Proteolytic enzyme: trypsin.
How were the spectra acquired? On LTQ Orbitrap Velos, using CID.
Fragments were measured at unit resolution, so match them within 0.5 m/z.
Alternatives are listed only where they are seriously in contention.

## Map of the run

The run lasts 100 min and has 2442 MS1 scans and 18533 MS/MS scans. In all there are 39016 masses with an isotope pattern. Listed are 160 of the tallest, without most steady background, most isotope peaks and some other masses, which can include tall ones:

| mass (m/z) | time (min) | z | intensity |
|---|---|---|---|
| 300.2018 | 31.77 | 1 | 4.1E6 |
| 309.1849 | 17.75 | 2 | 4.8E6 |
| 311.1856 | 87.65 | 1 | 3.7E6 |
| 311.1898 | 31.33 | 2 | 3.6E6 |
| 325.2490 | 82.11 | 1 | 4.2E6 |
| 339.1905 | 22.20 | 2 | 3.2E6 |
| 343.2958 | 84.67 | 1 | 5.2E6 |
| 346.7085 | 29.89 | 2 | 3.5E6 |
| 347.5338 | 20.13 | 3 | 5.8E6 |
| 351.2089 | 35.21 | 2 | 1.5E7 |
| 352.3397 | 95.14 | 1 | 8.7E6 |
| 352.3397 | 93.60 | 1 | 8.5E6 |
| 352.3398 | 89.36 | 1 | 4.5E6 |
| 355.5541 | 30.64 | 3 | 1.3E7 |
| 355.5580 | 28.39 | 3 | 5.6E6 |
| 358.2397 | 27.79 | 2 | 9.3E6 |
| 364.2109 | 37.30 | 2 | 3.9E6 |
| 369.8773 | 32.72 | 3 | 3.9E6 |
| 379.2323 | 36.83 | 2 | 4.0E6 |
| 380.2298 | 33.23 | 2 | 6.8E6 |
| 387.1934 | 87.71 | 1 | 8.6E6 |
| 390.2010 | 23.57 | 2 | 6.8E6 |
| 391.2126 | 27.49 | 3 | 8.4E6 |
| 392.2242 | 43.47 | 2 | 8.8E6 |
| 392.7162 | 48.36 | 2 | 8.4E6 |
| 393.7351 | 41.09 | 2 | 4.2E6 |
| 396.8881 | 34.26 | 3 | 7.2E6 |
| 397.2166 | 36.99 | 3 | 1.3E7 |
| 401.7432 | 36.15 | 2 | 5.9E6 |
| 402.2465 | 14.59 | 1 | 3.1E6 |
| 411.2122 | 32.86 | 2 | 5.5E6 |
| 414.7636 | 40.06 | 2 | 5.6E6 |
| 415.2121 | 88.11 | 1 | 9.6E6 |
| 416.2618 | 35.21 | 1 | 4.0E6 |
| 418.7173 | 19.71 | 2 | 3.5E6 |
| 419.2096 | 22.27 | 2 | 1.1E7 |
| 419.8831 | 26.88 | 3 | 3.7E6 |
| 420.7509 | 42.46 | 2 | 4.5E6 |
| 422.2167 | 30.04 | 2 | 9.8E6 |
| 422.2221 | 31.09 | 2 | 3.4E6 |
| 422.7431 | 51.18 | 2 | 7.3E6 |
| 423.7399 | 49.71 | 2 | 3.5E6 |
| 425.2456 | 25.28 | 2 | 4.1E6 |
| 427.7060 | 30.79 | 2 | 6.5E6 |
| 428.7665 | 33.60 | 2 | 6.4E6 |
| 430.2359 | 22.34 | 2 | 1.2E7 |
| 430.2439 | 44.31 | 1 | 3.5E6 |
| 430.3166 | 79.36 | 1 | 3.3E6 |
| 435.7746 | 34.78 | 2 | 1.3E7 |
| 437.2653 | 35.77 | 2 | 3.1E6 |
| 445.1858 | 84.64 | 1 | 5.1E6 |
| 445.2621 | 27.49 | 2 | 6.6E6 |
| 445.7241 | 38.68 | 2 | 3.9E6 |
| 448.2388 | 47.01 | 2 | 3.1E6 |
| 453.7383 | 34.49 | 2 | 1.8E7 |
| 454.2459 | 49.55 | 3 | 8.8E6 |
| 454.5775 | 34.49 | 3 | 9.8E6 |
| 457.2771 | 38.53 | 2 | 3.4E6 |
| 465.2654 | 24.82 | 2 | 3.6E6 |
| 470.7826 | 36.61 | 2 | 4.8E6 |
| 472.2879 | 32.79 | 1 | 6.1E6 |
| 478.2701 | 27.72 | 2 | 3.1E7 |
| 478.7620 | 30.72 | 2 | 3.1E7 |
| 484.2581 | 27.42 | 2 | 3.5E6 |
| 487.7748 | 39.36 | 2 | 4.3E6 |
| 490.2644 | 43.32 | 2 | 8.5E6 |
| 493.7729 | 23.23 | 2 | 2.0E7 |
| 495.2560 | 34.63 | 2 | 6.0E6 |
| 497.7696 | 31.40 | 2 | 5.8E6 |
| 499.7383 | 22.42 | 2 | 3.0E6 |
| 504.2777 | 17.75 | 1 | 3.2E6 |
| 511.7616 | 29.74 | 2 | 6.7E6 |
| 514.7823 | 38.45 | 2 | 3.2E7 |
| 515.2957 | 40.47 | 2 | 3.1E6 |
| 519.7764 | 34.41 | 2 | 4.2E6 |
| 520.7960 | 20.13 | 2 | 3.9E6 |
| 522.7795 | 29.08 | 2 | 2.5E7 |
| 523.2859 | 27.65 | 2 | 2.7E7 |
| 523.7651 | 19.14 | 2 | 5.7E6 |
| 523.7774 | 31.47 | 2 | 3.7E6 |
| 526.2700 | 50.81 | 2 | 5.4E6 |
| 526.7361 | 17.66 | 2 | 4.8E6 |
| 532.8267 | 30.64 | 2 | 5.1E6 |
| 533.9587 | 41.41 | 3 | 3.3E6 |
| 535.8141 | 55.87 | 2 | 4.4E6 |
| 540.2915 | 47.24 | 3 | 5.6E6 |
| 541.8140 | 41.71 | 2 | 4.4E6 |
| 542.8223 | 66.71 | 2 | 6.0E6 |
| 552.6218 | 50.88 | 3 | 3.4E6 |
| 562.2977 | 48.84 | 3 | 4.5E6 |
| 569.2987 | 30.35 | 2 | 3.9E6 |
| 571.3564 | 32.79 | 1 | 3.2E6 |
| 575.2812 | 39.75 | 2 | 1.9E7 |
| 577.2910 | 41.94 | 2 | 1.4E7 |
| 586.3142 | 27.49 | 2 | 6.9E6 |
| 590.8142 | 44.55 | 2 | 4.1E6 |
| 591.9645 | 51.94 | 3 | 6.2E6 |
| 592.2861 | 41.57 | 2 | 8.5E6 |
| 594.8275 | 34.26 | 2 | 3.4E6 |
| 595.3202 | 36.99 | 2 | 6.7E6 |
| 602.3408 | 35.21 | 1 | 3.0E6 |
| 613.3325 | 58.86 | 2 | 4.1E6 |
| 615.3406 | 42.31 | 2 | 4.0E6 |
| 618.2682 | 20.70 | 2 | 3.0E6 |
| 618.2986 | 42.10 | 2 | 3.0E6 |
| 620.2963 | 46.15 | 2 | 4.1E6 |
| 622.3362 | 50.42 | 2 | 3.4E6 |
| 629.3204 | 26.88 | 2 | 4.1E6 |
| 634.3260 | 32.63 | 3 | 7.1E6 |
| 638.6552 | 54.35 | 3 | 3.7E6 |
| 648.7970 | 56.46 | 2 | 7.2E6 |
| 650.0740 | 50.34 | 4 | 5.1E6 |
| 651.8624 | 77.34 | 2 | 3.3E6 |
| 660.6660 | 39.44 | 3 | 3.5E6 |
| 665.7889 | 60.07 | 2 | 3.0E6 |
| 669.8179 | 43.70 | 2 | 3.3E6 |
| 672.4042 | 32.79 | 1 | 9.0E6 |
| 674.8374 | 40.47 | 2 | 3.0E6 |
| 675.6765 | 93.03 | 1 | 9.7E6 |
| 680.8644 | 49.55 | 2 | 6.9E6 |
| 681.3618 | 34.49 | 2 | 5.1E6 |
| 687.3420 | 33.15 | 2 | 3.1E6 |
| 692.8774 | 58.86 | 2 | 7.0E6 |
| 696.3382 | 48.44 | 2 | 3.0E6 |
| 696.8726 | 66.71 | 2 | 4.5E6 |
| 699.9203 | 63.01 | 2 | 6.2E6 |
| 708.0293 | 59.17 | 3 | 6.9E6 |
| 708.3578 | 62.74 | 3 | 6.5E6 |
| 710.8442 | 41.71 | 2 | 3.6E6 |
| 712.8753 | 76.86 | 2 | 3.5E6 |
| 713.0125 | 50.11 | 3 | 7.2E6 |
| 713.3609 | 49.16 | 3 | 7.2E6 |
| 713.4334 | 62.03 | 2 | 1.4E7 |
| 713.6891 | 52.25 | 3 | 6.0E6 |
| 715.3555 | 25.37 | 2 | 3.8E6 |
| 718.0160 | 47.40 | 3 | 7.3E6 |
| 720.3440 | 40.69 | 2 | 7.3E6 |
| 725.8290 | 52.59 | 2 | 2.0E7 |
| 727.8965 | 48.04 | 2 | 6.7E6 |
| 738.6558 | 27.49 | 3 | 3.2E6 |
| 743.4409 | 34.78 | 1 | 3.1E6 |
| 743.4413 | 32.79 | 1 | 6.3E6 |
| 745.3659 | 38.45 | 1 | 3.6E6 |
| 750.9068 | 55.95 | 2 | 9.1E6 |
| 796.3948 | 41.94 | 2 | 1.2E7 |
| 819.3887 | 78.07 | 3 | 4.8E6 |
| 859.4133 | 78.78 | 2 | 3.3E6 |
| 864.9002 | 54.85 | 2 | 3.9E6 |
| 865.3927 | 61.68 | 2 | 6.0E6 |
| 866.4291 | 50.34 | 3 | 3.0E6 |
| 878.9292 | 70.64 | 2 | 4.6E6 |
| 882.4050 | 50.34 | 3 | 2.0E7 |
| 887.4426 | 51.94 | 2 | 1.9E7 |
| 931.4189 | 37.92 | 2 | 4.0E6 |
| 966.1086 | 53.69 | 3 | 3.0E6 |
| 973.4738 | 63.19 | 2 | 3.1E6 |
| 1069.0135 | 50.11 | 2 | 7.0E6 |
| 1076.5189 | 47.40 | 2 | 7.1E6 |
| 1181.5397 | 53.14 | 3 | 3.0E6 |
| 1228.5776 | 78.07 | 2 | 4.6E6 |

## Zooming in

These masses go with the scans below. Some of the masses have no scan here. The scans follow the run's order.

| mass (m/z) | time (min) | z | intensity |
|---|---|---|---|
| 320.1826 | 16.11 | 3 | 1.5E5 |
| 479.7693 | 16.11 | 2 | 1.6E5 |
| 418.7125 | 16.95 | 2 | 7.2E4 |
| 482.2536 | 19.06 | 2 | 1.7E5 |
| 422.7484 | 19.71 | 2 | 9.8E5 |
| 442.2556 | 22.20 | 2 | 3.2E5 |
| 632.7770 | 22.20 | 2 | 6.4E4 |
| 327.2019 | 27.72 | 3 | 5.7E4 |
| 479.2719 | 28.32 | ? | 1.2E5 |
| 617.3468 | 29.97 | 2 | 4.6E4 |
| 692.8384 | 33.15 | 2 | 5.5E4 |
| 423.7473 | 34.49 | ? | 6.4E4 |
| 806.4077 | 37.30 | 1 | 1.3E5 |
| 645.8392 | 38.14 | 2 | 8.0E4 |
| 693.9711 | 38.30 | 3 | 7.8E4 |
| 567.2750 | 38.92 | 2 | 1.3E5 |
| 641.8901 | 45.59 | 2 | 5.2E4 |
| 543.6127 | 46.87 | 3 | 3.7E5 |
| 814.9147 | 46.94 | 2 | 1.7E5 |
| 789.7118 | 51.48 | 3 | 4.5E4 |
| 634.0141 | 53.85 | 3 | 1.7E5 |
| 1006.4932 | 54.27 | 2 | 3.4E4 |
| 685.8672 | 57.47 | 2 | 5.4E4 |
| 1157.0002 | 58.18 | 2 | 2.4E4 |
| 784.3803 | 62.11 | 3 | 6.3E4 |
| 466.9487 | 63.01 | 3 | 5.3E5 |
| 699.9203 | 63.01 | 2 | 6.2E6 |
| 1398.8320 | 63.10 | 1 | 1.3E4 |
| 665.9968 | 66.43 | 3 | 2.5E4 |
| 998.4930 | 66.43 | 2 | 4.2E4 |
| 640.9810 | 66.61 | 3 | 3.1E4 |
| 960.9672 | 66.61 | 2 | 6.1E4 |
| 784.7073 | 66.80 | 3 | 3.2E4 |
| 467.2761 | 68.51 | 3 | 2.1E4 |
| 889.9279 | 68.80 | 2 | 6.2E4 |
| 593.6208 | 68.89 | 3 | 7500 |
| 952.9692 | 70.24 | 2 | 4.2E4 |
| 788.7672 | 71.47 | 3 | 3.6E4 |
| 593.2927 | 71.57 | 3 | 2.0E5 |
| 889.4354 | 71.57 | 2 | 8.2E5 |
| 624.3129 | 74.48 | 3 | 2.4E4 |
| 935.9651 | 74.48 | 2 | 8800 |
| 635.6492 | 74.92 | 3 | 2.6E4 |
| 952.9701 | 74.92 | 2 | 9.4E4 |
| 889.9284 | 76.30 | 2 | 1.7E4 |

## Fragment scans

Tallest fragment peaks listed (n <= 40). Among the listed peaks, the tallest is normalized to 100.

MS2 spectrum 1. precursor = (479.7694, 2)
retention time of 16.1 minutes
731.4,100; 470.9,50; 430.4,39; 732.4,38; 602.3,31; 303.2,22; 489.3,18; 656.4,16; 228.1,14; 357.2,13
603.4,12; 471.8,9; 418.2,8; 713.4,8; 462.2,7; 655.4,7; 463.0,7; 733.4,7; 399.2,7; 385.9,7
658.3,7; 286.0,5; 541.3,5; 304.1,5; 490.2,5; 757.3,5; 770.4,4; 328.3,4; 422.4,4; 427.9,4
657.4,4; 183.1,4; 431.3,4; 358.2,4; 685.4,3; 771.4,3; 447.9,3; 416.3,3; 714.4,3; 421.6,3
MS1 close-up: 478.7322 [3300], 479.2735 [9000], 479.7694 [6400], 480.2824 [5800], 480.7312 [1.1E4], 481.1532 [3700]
ID: VKELADGAR (0.99)
Fragment assignments: 303.2: y(3), 418.2: y(4), 489.3: y(5), 602.3: y(6), 731.4: y(7), 430.4: y(8)^2+, 228.1: b(2), 357.2: b(3), 541.3: b(5), 656.4: b(6), 685.4: a(7), 470.9: precursor-H2O^2+, 358.2: b(3) isotope, 490.2: y(5) isotope, 603.4: y(6) isotope, 657.4: b(6) isotope, 732.4: y(7) isotope

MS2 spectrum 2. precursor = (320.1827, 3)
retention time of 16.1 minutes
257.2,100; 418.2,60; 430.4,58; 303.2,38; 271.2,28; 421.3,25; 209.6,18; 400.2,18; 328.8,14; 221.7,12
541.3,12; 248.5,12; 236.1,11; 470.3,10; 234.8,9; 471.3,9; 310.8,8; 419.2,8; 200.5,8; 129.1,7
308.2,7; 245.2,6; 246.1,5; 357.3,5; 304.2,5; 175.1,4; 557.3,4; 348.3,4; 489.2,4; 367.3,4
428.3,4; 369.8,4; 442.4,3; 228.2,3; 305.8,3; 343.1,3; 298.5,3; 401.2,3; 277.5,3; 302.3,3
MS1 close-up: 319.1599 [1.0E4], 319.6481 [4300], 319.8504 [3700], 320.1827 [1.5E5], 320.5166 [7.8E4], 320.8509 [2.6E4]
The same neutral mass as scan 1, at another charge and at about the same time. Recurring here: that scan's b(5), y(3), y(4), y(5) and y(8)^2+.
ID: VKELADGAR (0.99)
Fragment assignments: 175.1: y(1), 303.2: y(3), 418.2: y(4), 209.6: y(4)^2+, 489.2: y(5), 245.2: y(5)^2+, 430.4: y(8)^2+, 470.3: b(4), 541.3: b(5), 271.2: b(5)^2+, 328.8: b(6)^2+, 400.2: y(4)-H2O, 421.3: y(8)-H2O^2+, 236.1: y(5)-H2O^2+ or b(4)^2+, 401.2: y(4)-H2O isotope, 419.2: y(4) isotope

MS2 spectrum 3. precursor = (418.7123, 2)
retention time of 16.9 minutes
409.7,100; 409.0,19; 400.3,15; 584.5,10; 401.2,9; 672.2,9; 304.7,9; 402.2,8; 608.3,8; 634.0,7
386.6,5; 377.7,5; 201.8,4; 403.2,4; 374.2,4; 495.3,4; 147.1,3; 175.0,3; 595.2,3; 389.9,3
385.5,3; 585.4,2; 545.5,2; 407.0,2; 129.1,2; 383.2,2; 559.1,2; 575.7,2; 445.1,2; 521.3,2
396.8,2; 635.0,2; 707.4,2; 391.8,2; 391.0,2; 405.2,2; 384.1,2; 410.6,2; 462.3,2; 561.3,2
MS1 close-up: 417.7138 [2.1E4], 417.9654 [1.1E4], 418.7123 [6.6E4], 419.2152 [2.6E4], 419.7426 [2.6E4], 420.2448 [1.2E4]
ID: not identified

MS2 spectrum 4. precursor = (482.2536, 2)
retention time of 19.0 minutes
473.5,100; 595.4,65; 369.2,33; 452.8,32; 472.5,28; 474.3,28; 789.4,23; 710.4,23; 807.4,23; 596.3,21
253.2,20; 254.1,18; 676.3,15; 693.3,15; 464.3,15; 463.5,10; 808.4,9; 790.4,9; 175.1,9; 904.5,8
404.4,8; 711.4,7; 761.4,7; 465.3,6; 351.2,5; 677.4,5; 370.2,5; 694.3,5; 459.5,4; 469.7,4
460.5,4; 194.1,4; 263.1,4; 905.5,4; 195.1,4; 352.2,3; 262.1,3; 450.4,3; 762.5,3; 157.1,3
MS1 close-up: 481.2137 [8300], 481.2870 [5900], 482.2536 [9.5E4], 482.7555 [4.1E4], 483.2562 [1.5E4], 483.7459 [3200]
ID: RPDEPPPR (0.95)
Fragment assignments: 175.1: y(1), 595.4: y(5), 710.4: y(6), 807.4: y(7), 404.4: y(7)^2+, 789.4: b(7), 157.1: y(1)-H2O, 693.3: y(6)-NH3, 761.4: a(7), 369.2: y(3) or b(3), 473.5: precursor-H2O^2+, 596.3: y(5) isotope, 694.3: y(6)-NH3 isotope, 711.4: y(6) isotope, 808.4: y(7) isotope

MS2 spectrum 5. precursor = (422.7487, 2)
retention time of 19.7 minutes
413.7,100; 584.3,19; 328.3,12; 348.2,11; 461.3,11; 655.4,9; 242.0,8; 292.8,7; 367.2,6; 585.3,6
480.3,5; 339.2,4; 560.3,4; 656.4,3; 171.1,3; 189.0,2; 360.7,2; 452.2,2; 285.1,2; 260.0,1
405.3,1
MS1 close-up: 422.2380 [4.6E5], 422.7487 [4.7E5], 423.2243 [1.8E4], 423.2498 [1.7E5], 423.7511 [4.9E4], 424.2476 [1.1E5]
ID: QGVVISNK (0.98)
Fragment assignments: 348.2: y(3), 461.3: y(4), 560.3: y(5), 285.1: b(3), 584.3: b(6), 367.2: b(4)-NH3, 480.3: b(5)-NH3, 413.7: precursor-H2O^2+, 585.3: b(6) isotope

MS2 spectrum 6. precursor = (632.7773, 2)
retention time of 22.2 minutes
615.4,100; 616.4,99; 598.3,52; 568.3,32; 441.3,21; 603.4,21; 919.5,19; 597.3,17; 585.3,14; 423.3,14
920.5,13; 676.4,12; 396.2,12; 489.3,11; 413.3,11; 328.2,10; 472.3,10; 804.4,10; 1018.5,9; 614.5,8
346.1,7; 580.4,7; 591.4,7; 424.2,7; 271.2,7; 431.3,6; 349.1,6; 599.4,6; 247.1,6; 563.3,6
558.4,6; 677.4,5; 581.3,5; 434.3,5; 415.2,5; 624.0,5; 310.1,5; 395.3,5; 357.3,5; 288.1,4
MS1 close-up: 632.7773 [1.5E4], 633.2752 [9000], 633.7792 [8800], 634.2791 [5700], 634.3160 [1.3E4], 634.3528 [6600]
ID: MDVDQNQDTAK (0.90)
Fragment assignments: 434.3: y(4), 676.4: y(6), 804.4: y(7), 919.5: y(8), 1018.5: y(9), 247.1: b(2), 346.1: b(3), 558.4: y(10)-H2O^2+, 328.2: b(3)-H2O, 624.0: precursor-H2O^2+, 677.4: y(6) isotope, 920.5: y(8) isotope

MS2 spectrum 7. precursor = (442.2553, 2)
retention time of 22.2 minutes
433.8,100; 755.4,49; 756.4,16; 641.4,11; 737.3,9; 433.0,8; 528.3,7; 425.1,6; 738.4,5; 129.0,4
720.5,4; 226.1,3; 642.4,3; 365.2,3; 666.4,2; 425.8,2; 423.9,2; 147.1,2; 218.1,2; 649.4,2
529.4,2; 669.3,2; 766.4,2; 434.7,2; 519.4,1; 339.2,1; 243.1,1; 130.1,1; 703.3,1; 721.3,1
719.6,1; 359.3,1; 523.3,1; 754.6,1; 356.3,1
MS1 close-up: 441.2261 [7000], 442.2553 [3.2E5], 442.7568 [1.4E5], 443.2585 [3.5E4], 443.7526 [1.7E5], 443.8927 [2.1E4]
ID: KNLYFAK (0.95)
Fragment assignments: 147.1: y(1), 218.1: y(2), 365.2: y(3), 528.3: y(4), 641.4: y(5), 755.4: y(6), 666.4: b(5), 737.3: b(6), 129.0: y(1)-H2O, 226.1: b(2)-NH3, 720.5: b(6)-NH3, 433.0: precursor-H2O^2+, 529.4: y(4) isotope, 642.4: y(5) isotope, 721.3: b(6)-NH3 isotope, 756.4: y(6) isotope

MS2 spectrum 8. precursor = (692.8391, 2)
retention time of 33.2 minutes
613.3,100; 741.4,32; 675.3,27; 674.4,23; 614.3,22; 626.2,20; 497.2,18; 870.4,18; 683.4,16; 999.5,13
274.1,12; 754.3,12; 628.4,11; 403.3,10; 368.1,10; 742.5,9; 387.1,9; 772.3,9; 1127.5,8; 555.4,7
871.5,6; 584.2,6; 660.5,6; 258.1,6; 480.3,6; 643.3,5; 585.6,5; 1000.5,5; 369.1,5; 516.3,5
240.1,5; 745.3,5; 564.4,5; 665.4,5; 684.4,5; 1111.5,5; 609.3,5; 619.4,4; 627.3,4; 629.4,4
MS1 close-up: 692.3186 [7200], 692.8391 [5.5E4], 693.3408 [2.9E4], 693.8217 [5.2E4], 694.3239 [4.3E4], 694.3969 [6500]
ID: Q(deam)QQEEQPLEVR (0.95)
Fragment assignments: 274.1: y(2), 403.3: y(3), 516.3: y(4), 613.3: y(5), 741.4: y(6), 870.4: y(7), 999.5: y(8), 1127.5: y(9), 564.4: y(9)^2+, 628.4: y(10)^2+, 258.1: b(2), 772.3: b(6), 1111.5: b(9), 555.4: y(9)-H2O^2+, 619.4: y(10)-H2O^2+, 240.1: b(2)-H2O, 368.1: b(3)-H2O, 497.2: b(4)-H2O, 626.2: b(5)-H2O, 754.3: b(6)-H2O, 614.3: y(5) isotope, 742.5: y(6) isotope, 871.5: y(7) isotope, 1000.5: y(8) isotope

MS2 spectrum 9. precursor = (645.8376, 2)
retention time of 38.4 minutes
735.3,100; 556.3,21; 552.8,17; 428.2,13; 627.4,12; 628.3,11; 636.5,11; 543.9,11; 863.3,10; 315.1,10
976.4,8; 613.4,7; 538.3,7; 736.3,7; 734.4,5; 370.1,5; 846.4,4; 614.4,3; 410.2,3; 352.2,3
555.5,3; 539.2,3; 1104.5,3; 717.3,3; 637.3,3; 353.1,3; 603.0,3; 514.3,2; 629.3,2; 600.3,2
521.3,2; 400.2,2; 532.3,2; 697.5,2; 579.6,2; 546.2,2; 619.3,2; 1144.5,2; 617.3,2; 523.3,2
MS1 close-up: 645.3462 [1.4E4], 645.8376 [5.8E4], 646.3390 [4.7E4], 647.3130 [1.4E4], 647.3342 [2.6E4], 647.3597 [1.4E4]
ID: SVQLQPN(deam)GGVYK (0.80)
Fragment assignments: 523.3: y(5), 735.3: y(7), 863.3: y(8), 976.4: y(9), 1104.5: y(10), 552.8: y(10)^2+, 315.1: b(3), 428.2: b(4), 556.3: b(5), 1144.5: b(11), 717.3: y(7)-H2O, 846.4: y(8)-NH3, 410.2: b(4)-H2O, 538.3: b(5)-H2O, 400.2: a(4), 736.3: y(7) isotope

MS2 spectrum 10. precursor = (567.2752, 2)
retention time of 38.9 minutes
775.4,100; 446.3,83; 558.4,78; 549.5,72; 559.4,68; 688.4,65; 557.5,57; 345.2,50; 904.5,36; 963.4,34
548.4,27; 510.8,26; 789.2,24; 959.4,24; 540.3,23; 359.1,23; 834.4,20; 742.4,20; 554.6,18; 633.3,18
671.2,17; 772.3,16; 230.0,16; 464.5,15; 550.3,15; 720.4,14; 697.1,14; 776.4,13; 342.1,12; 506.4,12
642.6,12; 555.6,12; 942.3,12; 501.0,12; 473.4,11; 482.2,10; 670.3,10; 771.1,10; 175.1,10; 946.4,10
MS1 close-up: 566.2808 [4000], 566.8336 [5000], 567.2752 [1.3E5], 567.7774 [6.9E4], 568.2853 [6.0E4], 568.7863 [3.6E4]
ID: DNESEITGIR (0.99)
Fragment assignments: 175.1: y(1), 345.2: y(3), 446.3: y(4), 559.4: y(5), 688.4: y(6), 775.4: y(7), 904.5: y(8), 230.0: b(2), 359.1: b(3), 789.2: b(7), 959.4: b(9), 342.1: b(3)-NH3, 670.3: b(6)-H2O, 671.2: b(6)-NH3, 772.3: b(7)-NH3, 942.3: b(9)-NH3, 558.4: precursor-H2O^2+, 776.4: y(7) isotope

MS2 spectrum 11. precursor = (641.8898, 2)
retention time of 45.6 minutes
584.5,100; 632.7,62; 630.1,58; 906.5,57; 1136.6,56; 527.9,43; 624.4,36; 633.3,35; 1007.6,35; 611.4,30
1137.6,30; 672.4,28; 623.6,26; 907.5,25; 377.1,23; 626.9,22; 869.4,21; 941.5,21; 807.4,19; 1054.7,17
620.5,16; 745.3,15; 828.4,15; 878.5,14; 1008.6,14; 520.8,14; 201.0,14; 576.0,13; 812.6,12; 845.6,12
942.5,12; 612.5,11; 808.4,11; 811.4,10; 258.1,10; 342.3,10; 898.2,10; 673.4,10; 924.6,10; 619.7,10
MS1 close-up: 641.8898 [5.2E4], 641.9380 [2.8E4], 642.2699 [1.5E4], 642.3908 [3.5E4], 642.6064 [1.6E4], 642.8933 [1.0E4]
ID: DIILRPVVTEK (0.99)
Fragment assignments: 377.1: y(3), 672.4: y(6), 828.4: y(7), 941.5: y(8), 1054.7: y(9), 527.9: y(9)^2+, 584.5: y(10)^2+, 342.3: b(3), 611.4: b(5), 807.4: b(7), 906.5: b(8), 1007.6: b(9), 1136.6: b(10), 258.1: y(2)-H2O, 811.4: y(7)-NH3, 924.6: y(8)-NH3, 201.0: a(2), 878.5: a(8), 632.7: precursor-H2O^2+, 612.5: b(5) isotope, 673.4: y(6) isotope, 808.4: b(7) isotope, 907.5: b(8) isotope, 942.5: y(8) isotope, 1008.6: b(9) isotope, 1137.6: b(10) isotope

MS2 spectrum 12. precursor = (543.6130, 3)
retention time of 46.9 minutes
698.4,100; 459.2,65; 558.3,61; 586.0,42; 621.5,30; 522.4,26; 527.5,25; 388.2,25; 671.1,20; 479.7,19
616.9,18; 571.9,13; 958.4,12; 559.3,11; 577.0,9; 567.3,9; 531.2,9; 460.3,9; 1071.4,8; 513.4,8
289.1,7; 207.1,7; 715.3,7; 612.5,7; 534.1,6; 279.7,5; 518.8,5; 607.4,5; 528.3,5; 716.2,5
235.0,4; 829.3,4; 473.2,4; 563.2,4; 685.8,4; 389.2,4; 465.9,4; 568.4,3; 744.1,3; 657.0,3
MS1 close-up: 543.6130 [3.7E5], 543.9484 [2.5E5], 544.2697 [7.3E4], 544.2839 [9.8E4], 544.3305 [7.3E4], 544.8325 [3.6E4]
ID: NKDDIEDQLVAVNR (0.99)
Fragment assignments: 289.1: y(2), 388.2: y(3), 459.2: y(4), 558.3: y(5), 279.7: y(5)^2+, 522.4: y(9)^2+, 473.2: b(4), 715.3: b(6), 958.4: b(8), 479.7: b(8)^2+, 1071.4: b(9), 586.0: b(10)^2+, 621.5: b(11)^2+, 671.1: b(12)^2+, 527.5: b(9)-H2O^2+, 577.0: b(10)-H2O^2+, 389.2: y(3) isotope, 460.3: y(4) isotope, 559.3: y(5) isotope

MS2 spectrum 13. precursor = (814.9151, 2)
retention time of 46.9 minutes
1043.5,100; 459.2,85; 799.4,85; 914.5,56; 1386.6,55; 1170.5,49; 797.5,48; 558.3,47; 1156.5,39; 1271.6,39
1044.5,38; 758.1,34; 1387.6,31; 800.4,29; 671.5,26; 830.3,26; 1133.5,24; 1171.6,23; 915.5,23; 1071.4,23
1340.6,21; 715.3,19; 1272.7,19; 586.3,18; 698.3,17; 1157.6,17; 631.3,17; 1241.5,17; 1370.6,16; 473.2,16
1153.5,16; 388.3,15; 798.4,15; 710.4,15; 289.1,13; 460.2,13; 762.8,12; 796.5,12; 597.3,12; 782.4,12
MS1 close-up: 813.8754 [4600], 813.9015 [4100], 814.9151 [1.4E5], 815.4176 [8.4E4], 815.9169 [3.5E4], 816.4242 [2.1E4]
Same neutral mass as scan 12, at another charge and at about the same time. The peaks in common include that scan's b(4), b(6), b(9), y(2), y(3), y(4) and y(5).
ID: NKDDIEDQLVAVNR (0.99)
Fragment assignments: 289.1: y(2), 388.3: y(3), 459.2: y(4), 558.3: y(5), 671.5: y(6), 799.4: y(7), 914.5: y(8), 1043.5: y(9), 1156.5: y(10), 1271.6: y(11), 1386.6: y(12), 758.1: y(13)^2+, 473.2: b(4), 586.3: b(5), 715.3: b(6), 830.3: b(7), 1071.4: b(9), 1170.5: b(10), 1241.5: b(11), 1340.6: b(12), 782.4: y(7)-NH3, 698.3: b(6)-NH3, 1153.5: b(10)-NH3, 460.2: y(4) isotope, 800.4: y(7) isotope, 915.5: y(8) isotope, 1044.5: y(9) isotope, 1157.6: y(10) isotope, 1171.6: b(10) isotope, 1272.7: y(11) isotope, 1387.6: y(12) isotope

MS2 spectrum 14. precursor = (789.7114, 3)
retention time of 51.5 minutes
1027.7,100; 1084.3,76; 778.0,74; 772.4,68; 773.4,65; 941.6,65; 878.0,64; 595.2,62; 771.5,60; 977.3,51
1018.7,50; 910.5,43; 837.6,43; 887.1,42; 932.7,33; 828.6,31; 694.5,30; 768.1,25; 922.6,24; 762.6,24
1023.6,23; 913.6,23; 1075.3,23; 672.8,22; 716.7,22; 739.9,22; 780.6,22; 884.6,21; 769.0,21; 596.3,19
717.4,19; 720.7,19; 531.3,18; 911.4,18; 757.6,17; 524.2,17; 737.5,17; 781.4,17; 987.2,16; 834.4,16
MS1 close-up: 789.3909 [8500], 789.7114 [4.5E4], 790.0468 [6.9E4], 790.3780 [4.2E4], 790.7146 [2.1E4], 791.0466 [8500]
ID: VTITANGDDEKEALDTVAETM(ox)K (0.99)
Fragment assignments: 524.2: y(4), 595.2: y(5), 694.5: y(6), 910.5: y(8), 1023.6: y(9), 884.6: y(16)^2+, 941.6: y(17)^2+, 977.3: y(18)^2+, 1027.7: y(19)^2+, 1084.3: y(20)^2+, 772.4: b(8), 672.8: b(13)^2+, 837.6: b(16)^2+, 887.1: b(17)^2+, 922.6: b(18)^2+, 987.2: b(19)^2+, 913.6: b(18)-H2O^2+, 596.3: y(5) isotope, 911.4: y(8) isotope

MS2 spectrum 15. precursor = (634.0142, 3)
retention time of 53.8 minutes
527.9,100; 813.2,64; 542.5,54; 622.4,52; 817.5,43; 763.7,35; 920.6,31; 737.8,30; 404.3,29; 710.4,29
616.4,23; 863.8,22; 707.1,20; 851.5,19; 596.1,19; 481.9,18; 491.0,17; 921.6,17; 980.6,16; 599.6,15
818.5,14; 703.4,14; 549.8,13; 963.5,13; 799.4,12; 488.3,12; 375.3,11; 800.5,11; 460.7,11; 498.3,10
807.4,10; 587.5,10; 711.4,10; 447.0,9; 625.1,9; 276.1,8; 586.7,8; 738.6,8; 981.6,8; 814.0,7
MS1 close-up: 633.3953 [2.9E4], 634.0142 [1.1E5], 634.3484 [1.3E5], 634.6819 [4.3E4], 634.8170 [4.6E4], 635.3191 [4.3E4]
ID: REVLPDPLYNSQLVTR (0.99)
Fragment assignments: 276.1: y(2), 375.3: y(3), 488.3: y(4), 616.4: y(5), 703.4: y(6), 817.5: y(7), 980.6: y(8), 491.0: y(8)^2+, 596.1: y(10)^2+, 498.3: b(4), 710.4: b(6), 807.4: b(7), 404.3: b(7)^2+, 920.6: b(8), 460.7: b(8)^2+, 542.5: b(9)^2+, 599.6: b(10)^2+, 707.1: b(12)^2+, 763.7: b(13)^2+, 813.2: b(14)^2+, 963.5: y(8)-NH3, 481.9: y(8)-H2O^2+, 586.7: y(10)-H2O^2+, 863.8: b(15)^2+ or y(15)-H2O^2+, 711.4: b(6) isotope, 818.5: y(7) isotope, 921.6: b(8) isotope, 981.6: y(8) isotope

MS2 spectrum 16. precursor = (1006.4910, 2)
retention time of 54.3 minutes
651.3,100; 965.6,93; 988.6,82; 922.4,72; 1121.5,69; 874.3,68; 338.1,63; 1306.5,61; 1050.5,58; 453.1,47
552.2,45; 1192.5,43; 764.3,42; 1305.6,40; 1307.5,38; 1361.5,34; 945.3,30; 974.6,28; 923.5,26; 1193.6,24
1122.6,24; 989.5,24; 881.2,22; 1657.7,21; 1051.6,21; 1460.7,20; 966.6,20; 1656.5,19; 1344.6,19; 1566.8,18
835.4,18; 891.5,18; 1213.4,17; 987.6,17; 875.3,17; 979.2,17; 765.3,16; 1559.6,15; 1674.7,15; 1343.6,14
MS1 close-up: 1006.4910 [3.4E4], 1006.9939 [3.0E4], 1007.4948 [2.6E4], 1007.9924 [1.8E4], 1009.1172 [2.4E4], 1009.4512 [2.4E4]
ID: QTTDM(ox)LNAAQSAIVVDYR (0.99)
Fragment assignments: 338.1: y(2), 453.1: y(3), 552.2: y(4), 651.3: y(5), 764.3: y(6), 835.4: y(7), 922.4: y(8), 1050.5: y(9), 1121.5: y(10), 1192.5: y(11), 1306.5: y(12), 1566.8: y(14), 1361.5: b(13), 1460.7: b(14), 1559.6: b(15), 1674.7: b(16), 874.3: b(8)-NH3, 945.3: b(9)-NH3, 1343.6: b(13)-H2O, 1344.6: b(13)-NH3, 1657.7: b(16)-NH3, 765.3: y(6) isotope, 875.3: b(8)-NH3 isotope, 923.5: y(8) isotope, 1051.6: y(9) isotope, 1122.6: y(10) isotope, 1193.6: y(11) isotope, 1307.5: y(12) isotope

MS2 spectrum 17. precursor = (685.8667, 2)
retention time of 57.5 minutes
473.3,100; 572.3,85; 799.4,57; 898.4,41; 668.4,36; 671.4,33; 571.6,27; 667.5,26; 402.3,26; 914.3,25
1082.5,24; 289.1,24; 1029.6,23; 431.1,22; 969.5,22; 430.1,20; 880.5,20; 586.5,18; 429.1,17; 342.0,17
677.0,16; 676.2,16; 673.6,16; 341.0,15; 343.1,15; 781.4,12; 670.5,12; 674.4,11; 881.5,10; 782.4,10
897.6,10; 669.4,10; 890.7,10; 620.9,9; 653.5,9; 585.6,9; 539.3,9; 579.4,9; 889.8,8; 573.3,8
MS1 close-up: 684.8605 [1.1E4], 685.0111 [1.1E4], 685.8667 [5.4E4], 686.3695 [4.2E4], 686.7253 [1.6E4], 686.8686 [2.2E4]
ID: LDLDDQVVAINR (0.99)
Fragment assignments: 289.1: y(2), 402.3: y(3), 473.3: y(4), 572.3: y(5), 671.4: y(6), 1029.6: y(9), 898.4: b(8), 969.5: b(9), 1082.5: b(10), 880.5: b(8)-H2O, 781.4: b(7)-H2O or y(7)-H2O, 799.4: y(7) or b(7), 677.0: precursor-H2O^2+, 573.3: y(5) isotope, 881.5: b(8)-H2O isotope

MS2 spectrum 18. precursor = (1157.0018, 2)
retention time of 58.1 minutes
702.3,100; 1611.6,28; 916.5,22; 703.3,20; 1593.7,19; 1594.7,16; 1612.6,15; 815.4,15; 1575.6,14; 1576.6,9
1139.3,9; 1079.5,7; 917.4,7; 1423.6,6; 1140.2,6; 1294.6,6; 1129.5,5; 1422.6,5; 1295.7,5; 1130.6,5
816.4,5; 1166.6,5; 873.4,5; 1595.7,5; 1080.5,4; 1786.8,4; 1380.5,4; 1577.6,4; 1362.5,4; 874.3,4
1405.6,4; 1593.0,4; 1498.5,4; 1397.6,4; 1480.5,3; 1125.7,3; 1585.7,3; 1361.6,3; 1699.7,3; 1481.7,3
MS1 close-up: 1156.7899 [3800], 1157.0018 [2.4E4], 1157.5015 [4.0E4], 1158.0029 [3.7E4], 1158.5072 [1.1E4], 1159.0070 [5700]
ID: EFSYSNYQQSYTLPEDADR (0.99)
Fragment assignments: 702.3: y(6), 815.4: y(7), 916.5: y(8), 1079.5: y(9), 1166.6: y(10), 1294.6: y(11), 1422.6: y(12), 1585.7: y(13), 1699.7: y(14), 1786.8: y(15), 1397.6: b(11), 1498.5: b(12), 1611.6: b(13), 1405.6: y(12)-NH3, 873.4: b(7)-H2O, 1129.5: b(9)-H2O, 1380.5: b(11)-NH3, 1480.5: b(12)-H2O, 1593.7: b(13)-H2O, 703.3: y(6) isotope, 816.4: y(7) isotope, 917.4: y(8) isotope, 1080.5: y(9) isotope, 1130.6: b(9)-H2O isotope, 1295.7: y(11) isotope, 1612.6: b(13) isotope

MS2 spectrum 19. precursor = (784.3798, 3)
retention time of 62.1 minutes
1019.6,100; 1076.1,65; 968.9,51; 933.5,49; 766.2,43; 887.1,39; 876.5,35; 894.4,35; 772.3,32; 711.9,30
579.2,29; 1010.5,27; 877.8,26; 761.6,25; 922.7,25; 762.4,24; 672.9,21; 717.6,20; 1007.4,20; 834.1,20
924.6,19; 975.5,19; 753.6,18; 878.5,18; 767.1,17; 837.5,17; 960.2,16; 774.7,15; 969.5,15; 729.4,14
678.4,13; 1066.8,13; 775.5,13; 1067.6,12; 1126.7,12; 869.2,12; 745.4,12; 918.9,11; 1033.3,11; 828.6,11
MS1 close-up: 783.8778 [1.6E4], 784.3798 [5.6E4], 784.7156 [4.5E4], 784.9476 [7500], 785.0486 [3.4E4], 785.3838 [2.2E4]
Relative to scan 14, the neutral mass is about 15.99 Da lighter. Shared peaks include that scan's b(8), b(13)^2+, b(16)^2+, b(17)^2+ and b(18)^2+. Moved by the same mass, divided by the ion's charge: that scan's y(5) to 579.2, y(6) to 678.4, y(8) to 894.4, y(9) to 1007.4, y(16)^2+ to 876.5.
ID: VTITANGDDEKEALDTVAETMK (0.99)
Fragment assignments: 579.2: y(5), 678.4: y(6), 894.4: y(8), 1007.4: y(9), 876.5: y(16)^2+, 933.5: y(17)^2+, 968.9: y(18)^2+, 1019.6: y(19)^2+, 1076.1: y(20)^2+, 1126.7: y(21)^2+, 772.3: b(8), 672.9: b(13)^2+, 729.4: b(14)^2+, 837.5: b(16)^2+, 887.1: b(17)^2+, 922.7: b(18)^2+

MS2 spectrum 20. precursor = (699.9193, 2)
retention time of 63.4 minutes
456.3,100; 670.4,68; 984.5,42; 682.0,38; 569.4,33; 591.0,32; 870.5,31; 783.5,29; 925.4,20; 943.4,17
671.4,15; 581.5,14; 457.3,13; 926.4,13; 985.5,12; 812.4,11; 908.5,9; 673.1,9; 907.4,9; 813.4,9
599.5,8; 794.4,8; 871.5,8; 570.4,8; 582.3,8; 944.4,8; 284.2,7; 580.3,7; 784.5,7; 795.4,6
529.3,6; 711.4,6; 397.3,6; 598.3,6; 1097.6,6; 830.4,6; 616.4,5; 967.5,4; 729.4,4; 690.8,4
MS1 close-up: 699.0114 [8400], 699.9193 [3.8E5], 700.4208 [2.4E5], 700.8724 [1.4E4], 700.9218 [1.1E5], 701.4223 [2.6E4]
ID: ISTLNSLTLPALR (0.99)
Fragment assignments: 456.3: y(4), 569.4: y(5), 670.4: y(6), 783.5: y(7), 870.5: y(8), 984.5: y(9), 1097.6: y(10), 529.3: b(5), 616.4: b(6), 729.4: b(7), 830.4: b(8), 943.4: b(9), 967.5: y(9)-NH3, 591.0: y(11)-H2O^2+, 284.2: b(3)-H2O, 397.3: b(4)-H2O, 598.3: b(6)-H2O, 711.4: b(7)-H2O, 812.4: b(8)-H2O, 925.4: b(9)-H2O, 457.3: y(4) isotope, 570.4: y(5) isotope, 671.4: y(6) isotope, 784.5: y(7) isotope, 871.5: y(8) isotope, 944.4: b(9) isotope, 985.5: y(9) isotope

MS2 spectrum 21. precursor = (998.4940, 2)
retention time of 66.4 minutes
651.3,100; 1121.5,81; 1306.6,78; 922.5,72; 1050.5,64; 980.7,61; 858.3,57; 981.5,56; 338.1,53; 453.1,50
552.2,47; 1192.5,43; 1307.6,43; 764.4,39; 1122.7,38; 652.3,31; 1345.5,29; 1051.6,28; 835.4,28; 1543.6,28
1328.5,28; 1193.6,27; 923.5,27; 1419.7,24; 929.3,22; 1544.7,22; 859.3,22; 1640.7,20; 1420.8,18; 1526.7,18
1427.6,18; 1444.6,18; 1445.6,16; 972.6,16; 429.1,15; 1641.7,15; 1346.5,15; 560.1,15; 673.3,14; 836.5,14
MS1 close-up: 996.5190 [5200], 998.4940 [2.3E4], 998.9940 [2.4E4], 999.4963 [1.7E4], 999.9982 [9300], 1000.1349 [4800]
Against scan 16, this peptide measures about 15.99 Da lighter. The peaks in common include scan 16's y(5), y(6), y(7), y(8), y(9), y(10), y(11) and y(12). Shifted by that mass: scan 16's b(13) to 1345.5, b(14) to 1444.6, b(15) to 1543.6.
ID: QTTDMLNAAQSAIVVDYR (0.99)
Fragment assignments: 338.1: y(2), 453.1: y(3), 552.2: y(4), 651.3: y(5), 764.4: y(6), 835.4: y(7), 922.5: y(8), 1050.5: y(9), 1121.5: y(10), 1192.5: y(11), 1306.6: y(12), 1419.7: y(13), 1345.5: b(13), 1444.6: b(14), 1543.6: b(15), 429.1: b(4)-NH3, 560.1: b(5)-NH3, 673.3: b(6)-NH3, 858.3: b(8)-NH3, 929.3: b(9)-NH3, 1328.5: b(13)-NH3, 1427.6: b(14)-NH3, 1526.7: b(15)-NH3, 1640.7: b(16)-H2O, 652.3: y(5) isotope, 836.5: y(7) isotope, 859.3: b(8)-NH3 isotope, 923.5: y(8) isotope, 1051.6: y(9) isotope, 1122.7: y(10) isotope, 1193.6: y(11) isotope, 1307.6: y(12) isotope, 1346.5: b(13) isotope, 1420.8: y(13) isotope, 1445.6: b(14) isotope, 1544.7: b(15) isotope

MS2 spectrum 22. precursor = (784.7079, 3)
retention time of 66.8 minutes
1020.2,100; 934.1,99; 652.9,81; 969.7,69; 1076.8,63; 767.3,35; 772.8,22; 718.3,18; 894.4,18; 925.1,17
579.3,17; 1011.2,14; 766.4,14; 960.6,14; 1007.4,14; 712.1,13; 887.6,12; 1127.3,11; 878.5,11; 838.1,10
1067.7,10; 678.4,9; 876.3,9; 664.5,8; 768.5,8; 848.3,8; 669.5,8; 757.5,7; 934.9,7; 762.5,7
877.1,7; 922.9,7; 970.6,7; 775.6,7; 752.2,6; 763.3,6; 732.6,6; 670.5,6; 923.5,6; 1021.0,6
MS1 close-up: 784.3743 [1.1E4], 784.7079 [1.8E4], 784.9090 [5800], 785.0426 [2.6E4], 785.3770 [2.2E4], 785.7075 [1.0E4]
Compared with scan 19, the neutral mass is about 0.98 Da heavier. Recurring here: scan 19's b(17)^2+, b(18)^2+, y(5), y(6), y(8) and y(9).
ID: VTITAN(deam)GDDEKEALDTVAETMK (0.85)
Fragment assignments: 579.3: y(5), 678.4: y(6), 894.4: y(8), 1007.4: y(9), 848.3: y(15)^2+, 934.1: y(17)^2+, 969.7: y(18)^2+, 1020.2: y(19)^2+, 1076.8: y(20)^2+, 718.3: y(20)^3+, 1127.3: y(21)^2+, 838.1: b(16)^2+, 887.6: b(17)^2+, 922.9: b(18)^2+, 925.1: y(17)-H2O^2+, 960.6: y(18)-H2O^2+, 1011.2: y(19)-H2O^2+, 1067.7: y(20)-H2O^2+, 664.5: b(13)-H2O^2+, 878.5: b(17)-H2O^2+, 876.3: y(16)^2+ or y(8)-H2O

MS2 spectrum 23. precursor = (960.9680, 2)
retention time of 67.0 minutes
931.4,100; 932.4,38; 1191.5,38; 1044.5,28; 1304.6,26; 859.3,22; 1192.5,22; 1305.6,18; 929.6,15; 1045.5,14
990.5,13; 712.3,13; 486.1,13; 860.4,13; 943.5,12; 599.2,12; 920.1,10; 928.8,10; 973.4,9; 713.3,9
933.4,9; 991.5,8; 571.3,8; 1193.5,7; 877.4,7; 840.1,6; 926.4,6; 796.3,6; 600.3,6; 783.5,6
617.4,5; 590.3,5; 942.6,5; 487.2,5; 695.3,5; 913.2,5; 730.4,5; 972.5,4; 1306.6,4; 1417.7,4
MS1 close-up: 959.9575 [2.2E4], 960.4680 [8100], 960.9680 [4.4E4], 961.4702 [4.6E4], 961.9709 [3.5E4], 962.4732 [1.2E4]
ID: ELNM(ox)IIM(ox)LPDENTDLK (0.90)
Fragment assignments: 590.3: y(5), 931.4: y(8), 1044.5: y(9), 1191.5: y(10), 1304.6: y(11), 1417.7: y(12), 840.1: y(14)^2+, 617.4: b(5), 730.4: b(6), 877.4: b(7), 990.5: b(8), 486.1: b(4)-H2O, 599.2: b(5)-H2O, 712.3: b(6)-H2O, 859.3: b(7)-H2O, 972.5: b(8)-H2O, 973.4: b(8)-NH3, 932.4: y(8) isotope, 991.5: b(8) isotope, 1045.5: y(9) isotope, 1192.5: y(10) isotope, 1305.6: y(11) isotope

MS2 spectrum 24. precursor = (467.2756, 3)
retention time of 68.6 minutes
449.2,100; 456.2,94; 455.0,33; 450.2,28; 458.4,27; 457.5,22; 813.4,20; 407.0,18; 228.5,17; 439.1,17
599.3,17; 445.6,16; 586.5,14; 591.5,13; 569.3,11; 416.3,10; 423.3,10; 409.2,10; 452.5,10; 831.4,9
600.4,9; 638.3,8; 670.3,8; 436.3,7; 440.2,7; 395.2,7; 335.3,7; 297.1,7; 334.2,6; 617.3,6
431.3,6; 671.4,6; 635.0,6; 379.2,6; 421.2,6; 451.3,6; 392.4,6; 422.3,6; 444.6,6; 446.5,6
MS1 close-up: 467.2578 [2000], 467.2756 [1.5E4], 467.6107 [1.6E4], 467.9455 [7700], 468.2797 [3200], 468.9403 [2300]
Relative to scan 20, this peptide measures about 0.98 Da heavier. Recurring here: that scan's y(4), y(5) and y(6).
ID: ISTLN(deam)SLTLPALR (0.80)
Fragment assignments: 456.2: y(4), 228.5: y(4)^2+, 569.3: y(5), 670.3: y(6), 392.4: y(7)^2+, 617.3: b(6), 831.4: b(8), 416.3: b(8)^2+, 591.5: y(11)-H2O^2+, 599.3: b(6)-H2O, 813.4: b(8)-H2O

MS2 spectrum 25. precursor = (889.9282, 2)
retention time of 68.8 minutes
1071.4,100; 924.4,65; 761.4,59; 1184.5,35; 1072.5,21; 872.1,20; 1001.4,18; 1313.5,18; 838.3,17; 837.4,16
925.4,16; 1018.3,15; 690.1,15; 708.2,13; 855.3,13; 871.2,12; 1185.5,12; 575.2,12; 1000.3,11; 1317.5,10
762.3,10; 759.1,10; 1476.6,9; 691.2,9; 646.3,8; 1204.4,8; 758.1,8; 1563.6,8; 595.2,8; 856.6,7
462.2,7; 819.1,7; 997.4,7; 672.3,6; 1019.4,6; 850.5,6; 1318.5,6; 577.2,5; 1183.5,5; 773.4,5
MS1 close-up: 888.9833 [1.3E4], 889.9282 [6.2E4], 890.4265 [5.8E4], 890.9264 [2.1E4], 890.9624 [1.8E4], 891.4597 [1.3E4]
ID: NTSYEIFYN(deam)ALDTVK (0.98)
Fragment assignments: 462.2: y(4), 575.2: y(5), 646.3: y(6), 761.4: y(7), 924.4: y(8), 1071.4: y(9), 1184.5: y(10), 1313.5: y(11), 1476.6: y(12), 1563.6: y(13), 595.2: b(5), 708.2: b(6), 855.3: b(7), 1018.3: b(8), 1204.4: b(10), 1317.5: b(11), 773.4: y(13)-H2O^2+, 577.2: b(5)-H2O, 690.1: b(6)-H2O, 837.4: b(7)-H2O, 838.3: b(7)-NH3, 1000.3: b(8)-H2O, 1001.4: b(8)-NH3, 762.3: y(7) isotope, 925.4: y(8) isotope, 1019.4: b(8) isotope, 1072.5: y(9) isotope, 1185.5: y(10) isotope, 1318.5: b(11) isotope

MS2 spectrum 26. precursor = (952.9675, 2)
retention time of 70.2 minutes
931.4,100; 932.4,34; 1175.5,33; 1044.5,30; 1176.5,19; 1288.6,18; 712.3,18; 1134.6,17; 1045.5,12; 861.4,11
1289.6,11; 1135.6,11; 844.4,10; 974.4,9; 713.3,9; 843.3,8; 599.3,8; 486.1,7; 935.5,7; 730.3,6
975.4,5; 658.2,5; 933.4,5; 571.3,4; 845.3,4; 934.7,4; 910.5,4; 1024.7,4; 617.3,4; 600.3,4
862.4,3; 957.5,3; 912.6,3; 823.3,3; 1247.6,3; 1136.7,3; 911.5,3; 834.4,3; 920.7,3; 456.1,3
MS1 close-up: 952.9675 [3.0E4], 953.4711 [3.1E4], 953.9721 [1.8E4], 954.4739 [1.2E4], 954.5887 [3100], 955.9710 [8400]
Against scan 23, the neutral mass is about 16.00 Da lighter. The peaks in common include scan 23's b(5), b(6), y(8) and y(9). Shifted by that mass: that scan's b(7) to 861.4, b(8) to 974.4, y(10) to 1175.5, y(11) to 1288.6.
ID: ELNM(ox)IIMLPDENTDLK (0.90)
Fragment assignments: 834.4: y(7), 931.4: y(8), 1044.5: y(9), 1175.5: y(10), 1288.6: y(11), 617.3: b(5), 730.3: b(6), 861.4: b(7), 974.4: b(8), 486.1: b(4)-H2O, 599.3: b(5)-H2O, 712.3: b(6)-H2O, 843.3: b(7)-H2O, 844.4: b(7)-NH3, 957.5: b(8)-NH3, 845.3: b(7)-NH3 isotope, 862.4: b(7) isotope, 932.4: y(8) isotope, 975.4: b(8) isotope, 1045.5: y(9) isotope, 1176.5: y(10) isotope, 1289.6: y(11) isotope

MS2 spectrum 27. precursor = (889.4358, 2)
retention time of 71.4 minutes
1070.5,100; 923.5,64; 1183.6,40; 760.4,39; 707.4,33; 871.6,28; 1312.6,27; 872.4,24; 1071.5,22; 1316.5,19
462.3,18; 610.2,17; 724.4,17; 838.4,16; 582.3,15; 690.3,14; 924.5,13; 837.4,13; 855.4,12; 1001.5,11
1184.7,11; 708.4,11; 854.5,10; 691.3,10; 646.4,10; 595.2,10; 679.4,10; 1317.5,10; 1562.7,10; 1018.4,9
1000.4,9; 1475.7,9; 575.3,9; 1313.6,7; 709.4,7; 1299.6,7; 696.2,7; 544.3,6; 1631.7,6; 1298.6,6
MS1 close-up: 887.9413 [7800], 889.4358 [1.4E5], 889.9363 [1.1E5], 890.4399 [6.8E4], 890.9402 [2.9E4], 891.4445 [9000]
Compared with scan 25, the neutral mass is about 0.98 Da lighter. Shared peaks include scan 25's b(5), b(7), b(8), y(4), y(5) and y(6).
ID: NTSYEIFYNALDTVK (0.99)
Fragment assignments: 462.3: y(4), 575.3: y(5), 646.4: y(6), 760.4: y(7), 923.5: y(8), 1070.5: y(9), 1183.6: y(10), 1312.6: y(11), 1475.7: y(12), 1562.7: y(13), 595.2: b(5), 855.4: b(7), 1018.4: b(8), 1316.5: b(11), 1631.7: b(14), 690.3: b(6)-H2O, 837.4: b(7)-H2O, 838.4: b(7)-NH3, 1000.4: b(8)-H2O, 1001.5: b(8)-NH3, 1298.6: b(11)-H2O, 1299.6: b(11)-NH3, 924.5: y(8) isotope, 1071.5: y(9) isotope, 1184.7: y(10) isotope, 1313.6: y(11) isotope, 1317.5: b(11) isotope

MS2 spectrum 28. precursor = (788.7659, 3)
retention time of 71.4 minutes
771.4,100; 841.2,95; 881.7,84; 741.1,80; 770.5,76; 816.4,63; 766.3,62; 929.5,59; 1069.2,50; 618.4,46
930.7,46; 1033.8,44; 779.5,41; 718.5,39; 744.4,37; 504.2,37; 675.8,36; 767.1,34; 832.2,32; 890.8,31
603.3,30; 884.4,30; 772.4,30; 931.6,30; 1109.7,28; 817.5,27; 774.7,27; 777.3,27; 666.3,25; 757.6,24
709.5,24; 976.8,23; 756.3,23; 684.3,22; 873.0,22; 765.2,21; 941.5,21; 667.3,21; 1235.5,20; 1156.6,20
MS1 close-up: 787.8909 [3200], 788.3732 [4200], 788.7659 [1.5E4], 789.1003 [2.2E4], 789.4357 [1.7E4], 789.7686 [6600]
ID: NLANATVVTPAGVNILNVVDNQK (0.99)
Fragment assignments: 504.2: y(4), 603.3: y(5), 816.4: y(7), 929.5: y(8), 1156.6: y(10), 741.1: y(14)^2+, 841.2: y(16)^2+, 890.8: y(17)^2+, 941.5: y(18)^2+, 976.8: y(19)^2+, 1033.8: y(20)^2+, 1069.2: y(21)^2+, 684.3: b(7), 884.4: b(9), 718.5: b(15)^2+, 832.2: b(17)^2+, 881.7: b(18)^2+, 1109.7: b(22)^2+, 666.3: b(7)-H2O, 709.5: b(15)-H2O^2+, 873.0: b(18)-H2O^2+ or b(18)-NH3^2+, 817.5: y(7) isotope

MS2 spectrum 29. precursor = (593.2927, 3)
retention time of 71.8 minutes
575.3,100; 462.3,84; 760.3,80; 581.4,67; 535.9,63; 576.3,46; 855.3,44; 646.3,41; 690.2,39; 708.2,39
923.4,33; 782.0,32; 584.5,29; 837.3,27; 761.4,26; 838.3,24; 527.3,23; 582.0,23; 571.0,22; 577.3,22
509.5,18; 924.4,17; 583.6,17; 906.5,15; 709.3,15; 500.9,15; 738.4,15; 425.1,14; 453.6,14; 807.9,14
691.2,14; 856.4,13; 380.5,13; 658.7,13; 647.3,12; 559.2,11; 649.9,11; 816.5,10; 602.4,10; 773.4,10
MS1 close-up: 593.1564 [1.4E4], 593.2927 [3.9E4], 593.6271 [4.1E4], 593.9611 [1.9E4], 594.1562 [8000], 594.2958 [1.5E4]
The same neutral mass as scan 27, at another charge and at about the same time. The peaks in common include that scan's b(7), y(5), y(6), y(7) and y(8).
ID: NTSYEIFYNALDTVK (0.99)
Fragment assignments: 575.3: y(5), 646.3: y(6), 760.3: y(7), 923.4: y(8), 535.9: y(9)^2+, 738.4: y(12)^2+, 782.0: y(13)^2+, 708.2: b(6), 855.3: b(7), 602.4: b(10)^2+, 658.7: b(11)^2+, 816.5: b(14)^2+, 690.2: b(6)-H2O, 837.3: b(7)-H2O, 500.9: b(8)-H2O^2+, 649.9: b(11)-H2O^2+, 462.3: y(4) or y(8)^2+, 576.3: y(5) isotope, 647.3: y(6) isotope, 709.3: b(6) isotope, 761.4: y(7) isotope, 856.4: b(7) isotope, 924.4: y(8) isotope

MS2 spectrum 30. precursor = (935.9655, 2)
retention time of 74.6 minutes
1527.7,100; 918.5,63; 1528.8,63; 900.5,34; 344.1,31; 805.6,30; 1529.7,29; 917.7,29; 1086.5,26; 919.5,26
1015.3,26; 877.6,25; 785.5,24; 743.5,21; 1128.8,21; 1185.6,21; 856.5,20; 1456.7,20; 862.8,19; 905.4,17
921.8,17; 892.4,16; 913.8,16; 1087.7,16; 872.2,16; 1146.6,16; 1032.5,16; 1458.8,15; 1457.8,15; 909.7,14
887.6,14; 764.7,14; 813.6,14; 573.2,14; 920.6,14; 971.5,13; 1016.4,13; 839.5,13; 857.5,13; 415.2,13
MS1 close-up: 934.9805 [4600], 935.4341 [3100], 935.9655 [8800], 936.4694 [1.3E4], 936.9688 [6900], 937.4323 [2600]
ID: KDVDDLVDDIKEAAPEV (0.99)
Fragment assignments: 344.1: y(3), 415.2: y(4), 743.5: y(7), 856.5: y(8), 971.5: y(9), 1086.5: y(10), 1185.6: y(11), 1528.8: y(14), 872.2: y(16)^2+, 573.2: b(5), 785.5: b(7), 900.5: b(8), 1015.3: b(9), 1128.8: b(10), 1456.7: b(13), 1527.7: b(14), 877.6: b(16)^2+, 839.5: y(8)-NH3, 805.6: y(15)-H2O^2+, 764.7: b(14)^2+ or y(14)^2+, 857.5: y(8) isotope, 1016.4: b(9) isotope, 1457.8: b(13) isotope, 1529.7: y(14) isotope

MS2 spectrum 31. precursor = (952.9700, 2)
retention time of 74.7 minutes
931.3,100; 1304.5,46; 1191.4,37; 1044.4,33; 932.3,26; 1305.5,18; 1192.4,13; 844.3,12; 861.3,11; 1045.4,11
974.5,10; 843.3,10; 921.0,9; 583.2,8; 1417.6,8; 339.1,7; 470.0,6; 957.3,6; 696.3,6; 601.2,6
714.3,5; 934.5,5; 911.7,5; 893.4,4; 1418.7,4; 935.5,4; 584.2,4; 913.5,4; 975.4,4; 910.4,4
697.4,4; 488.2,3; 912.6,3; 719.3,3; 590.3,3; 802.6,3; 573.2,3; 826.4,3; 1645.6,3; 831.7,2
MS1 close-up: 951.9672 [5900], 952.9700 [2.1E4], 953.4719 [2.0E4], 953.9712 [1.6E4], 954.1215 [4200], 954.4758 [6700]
Same precursor as scan 26, but 4 min later. A modification may sit on another residue here, which would move the fragments between the two sites. Shared peaks include scan 26's b(7), b(8), y(8) and y(9).
ID: ELNMIIM(ox)LPDENTDLK (0.99)
Fragment assignments: 590.3: y(5), 719.3: y(6), 931.3: y(8), 1044.4: y(9), 1191.4: y(10), 1304.5: y(11), 1417.6: y(12), 831.7: y(14)^2+, 488.2: b(4), 601.2: b(5), 714.3: b(6), 861.3: b(7), 974.5: b(8), 1645.6: b(14), 339.1: b(3)-H2O, 470.0: b(4)-H2O, 583.2: b(5)-H2O, 696.3: b(6)-H2O, 843.3: b(7)-H2O, 844.3: b(7)-NH3, 957.3: b(8)-NH3, 932.3: y(8) isotope, 975.4: b(8) isotope, 1045.4: y(9) isotope, 1192.4: y(10) isotope, 1305.5: y(11) isotope, 1418.7: y(12) isotope

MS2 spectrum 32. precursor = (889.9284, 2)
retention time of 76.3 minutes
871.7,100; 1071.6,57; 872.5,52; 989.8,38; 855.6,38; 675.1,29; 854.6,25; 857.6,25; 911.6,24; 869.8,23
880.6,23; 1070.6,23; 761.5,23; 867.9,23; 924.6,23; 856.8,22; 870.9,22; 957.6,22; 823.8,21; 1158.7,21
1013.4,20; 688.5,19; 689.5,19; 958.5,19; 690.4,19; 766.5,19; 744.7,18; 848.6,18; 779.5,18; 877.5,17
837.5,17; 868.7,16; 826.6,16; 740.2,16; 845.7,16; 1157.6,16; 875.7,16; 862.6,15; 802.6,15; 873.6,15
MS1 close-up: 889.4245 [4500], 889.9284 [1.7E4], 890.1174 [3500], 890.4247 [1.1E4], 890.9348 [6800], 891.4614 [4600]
ID: no reliable match

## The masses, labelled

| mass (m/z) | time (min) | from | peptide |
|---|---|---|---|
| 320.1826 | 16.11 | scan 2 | VKELADGAR |
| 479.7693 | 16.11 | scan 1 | VKELADGAR |
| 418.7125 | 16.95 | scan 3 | no label |
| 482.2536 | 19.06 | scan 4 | RPDEPPPR |
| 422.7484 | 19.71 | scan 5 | QGVVISNK |
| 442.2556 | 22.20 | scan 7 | KNLYFAK |
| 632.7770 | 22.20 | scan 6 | MDVDQNQDTAK |
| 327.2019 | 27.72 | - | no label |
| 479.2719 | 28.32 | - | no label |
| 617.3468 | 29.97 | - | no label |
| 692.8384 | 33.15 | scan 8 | Q(deam)QQEEQPLEVR |
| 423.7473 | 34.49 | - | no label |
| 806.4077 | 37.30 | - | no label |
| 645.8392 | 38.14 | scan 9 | SVQLQPN(deam)GGVYK (uncertain) |
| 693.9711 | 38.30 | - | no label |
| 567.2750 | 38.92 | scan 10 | DNESEITGIR |
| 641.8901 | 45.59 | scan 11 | DIILRPVVTEK |
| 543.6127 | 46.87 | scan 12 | NKDDIEDQLVAVNR |
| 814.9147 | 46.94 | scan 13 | NKDDIEDQLVAVNR |
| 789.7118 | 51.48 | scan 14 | VTITANGDDEKEALDTVAETM(ox)K |
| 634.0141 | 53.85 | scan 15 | REVLPDPLYNSQLVTR |
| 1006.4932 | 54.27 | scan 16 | QTTDM(ox)LNAAQSAIVVDYR |
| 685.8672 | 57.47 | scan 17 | LDLDDQVVAINR |
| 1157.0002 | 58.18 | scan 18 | EFSYSNYQQSYTLPEDADR |
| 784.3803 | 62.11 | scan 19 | VTITANGDDEKEALDTVAETMK |
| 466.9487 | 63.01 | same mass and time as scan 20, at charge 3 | ISTLNSLTLPALR |
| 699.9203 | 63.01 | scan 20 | ISTLNSLTLPALR |
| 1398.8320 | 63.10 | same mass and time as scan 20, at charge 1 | ISTLNSLTLPALR |
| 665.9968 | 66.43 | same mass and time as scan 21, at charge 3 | QTTDMLNAAQSAIVVDYR |
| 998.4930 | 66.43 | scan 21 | QTTDMLNAAQSAIVVDYR |
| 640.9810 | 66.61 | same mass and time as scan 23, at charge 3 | ELNM(ox)IIM(ox)LPDENTDLK |
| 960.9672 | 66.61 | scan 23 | ELNM(ox)IIM(ox)LPDENTDLK |
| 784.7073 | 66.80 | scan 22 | VTITAN(deam)GDDEKEALDTVAETMK |
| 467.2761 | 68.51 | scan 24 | ISTLN(deam)SLTLPALR (uncertain) |
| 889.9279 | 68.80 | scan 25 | NTSYEIFYN(deam)ALDTVK |
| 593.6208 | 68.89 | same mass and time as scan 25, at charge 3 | NTSYEIFYN(deam)ALDTVK |
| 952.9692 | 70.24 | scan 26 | ELNM(ox)IIMLPDENTDLK |
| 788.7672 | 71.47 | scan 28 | NLANATVVTPAGVNILNVVDNQK |
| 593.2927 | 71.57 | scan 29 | NTSYEIFYNALDTVK |
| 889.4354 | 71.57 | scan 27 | NTSYEIFYNALDTVK |
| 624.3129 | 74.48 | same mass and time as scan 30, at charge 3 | KDVDDLVDDIKEAAPEV |
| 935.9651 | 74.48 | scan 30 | KDVDDLVDDIKEAAPEV |
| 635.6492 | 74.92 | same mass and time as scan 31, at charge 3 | ELNMIIM(ox)LPDENTDLK |
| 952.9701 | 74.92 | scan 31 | ELNMIIM(ox)LPDENTDLK |
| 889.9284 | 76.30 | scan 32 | no label |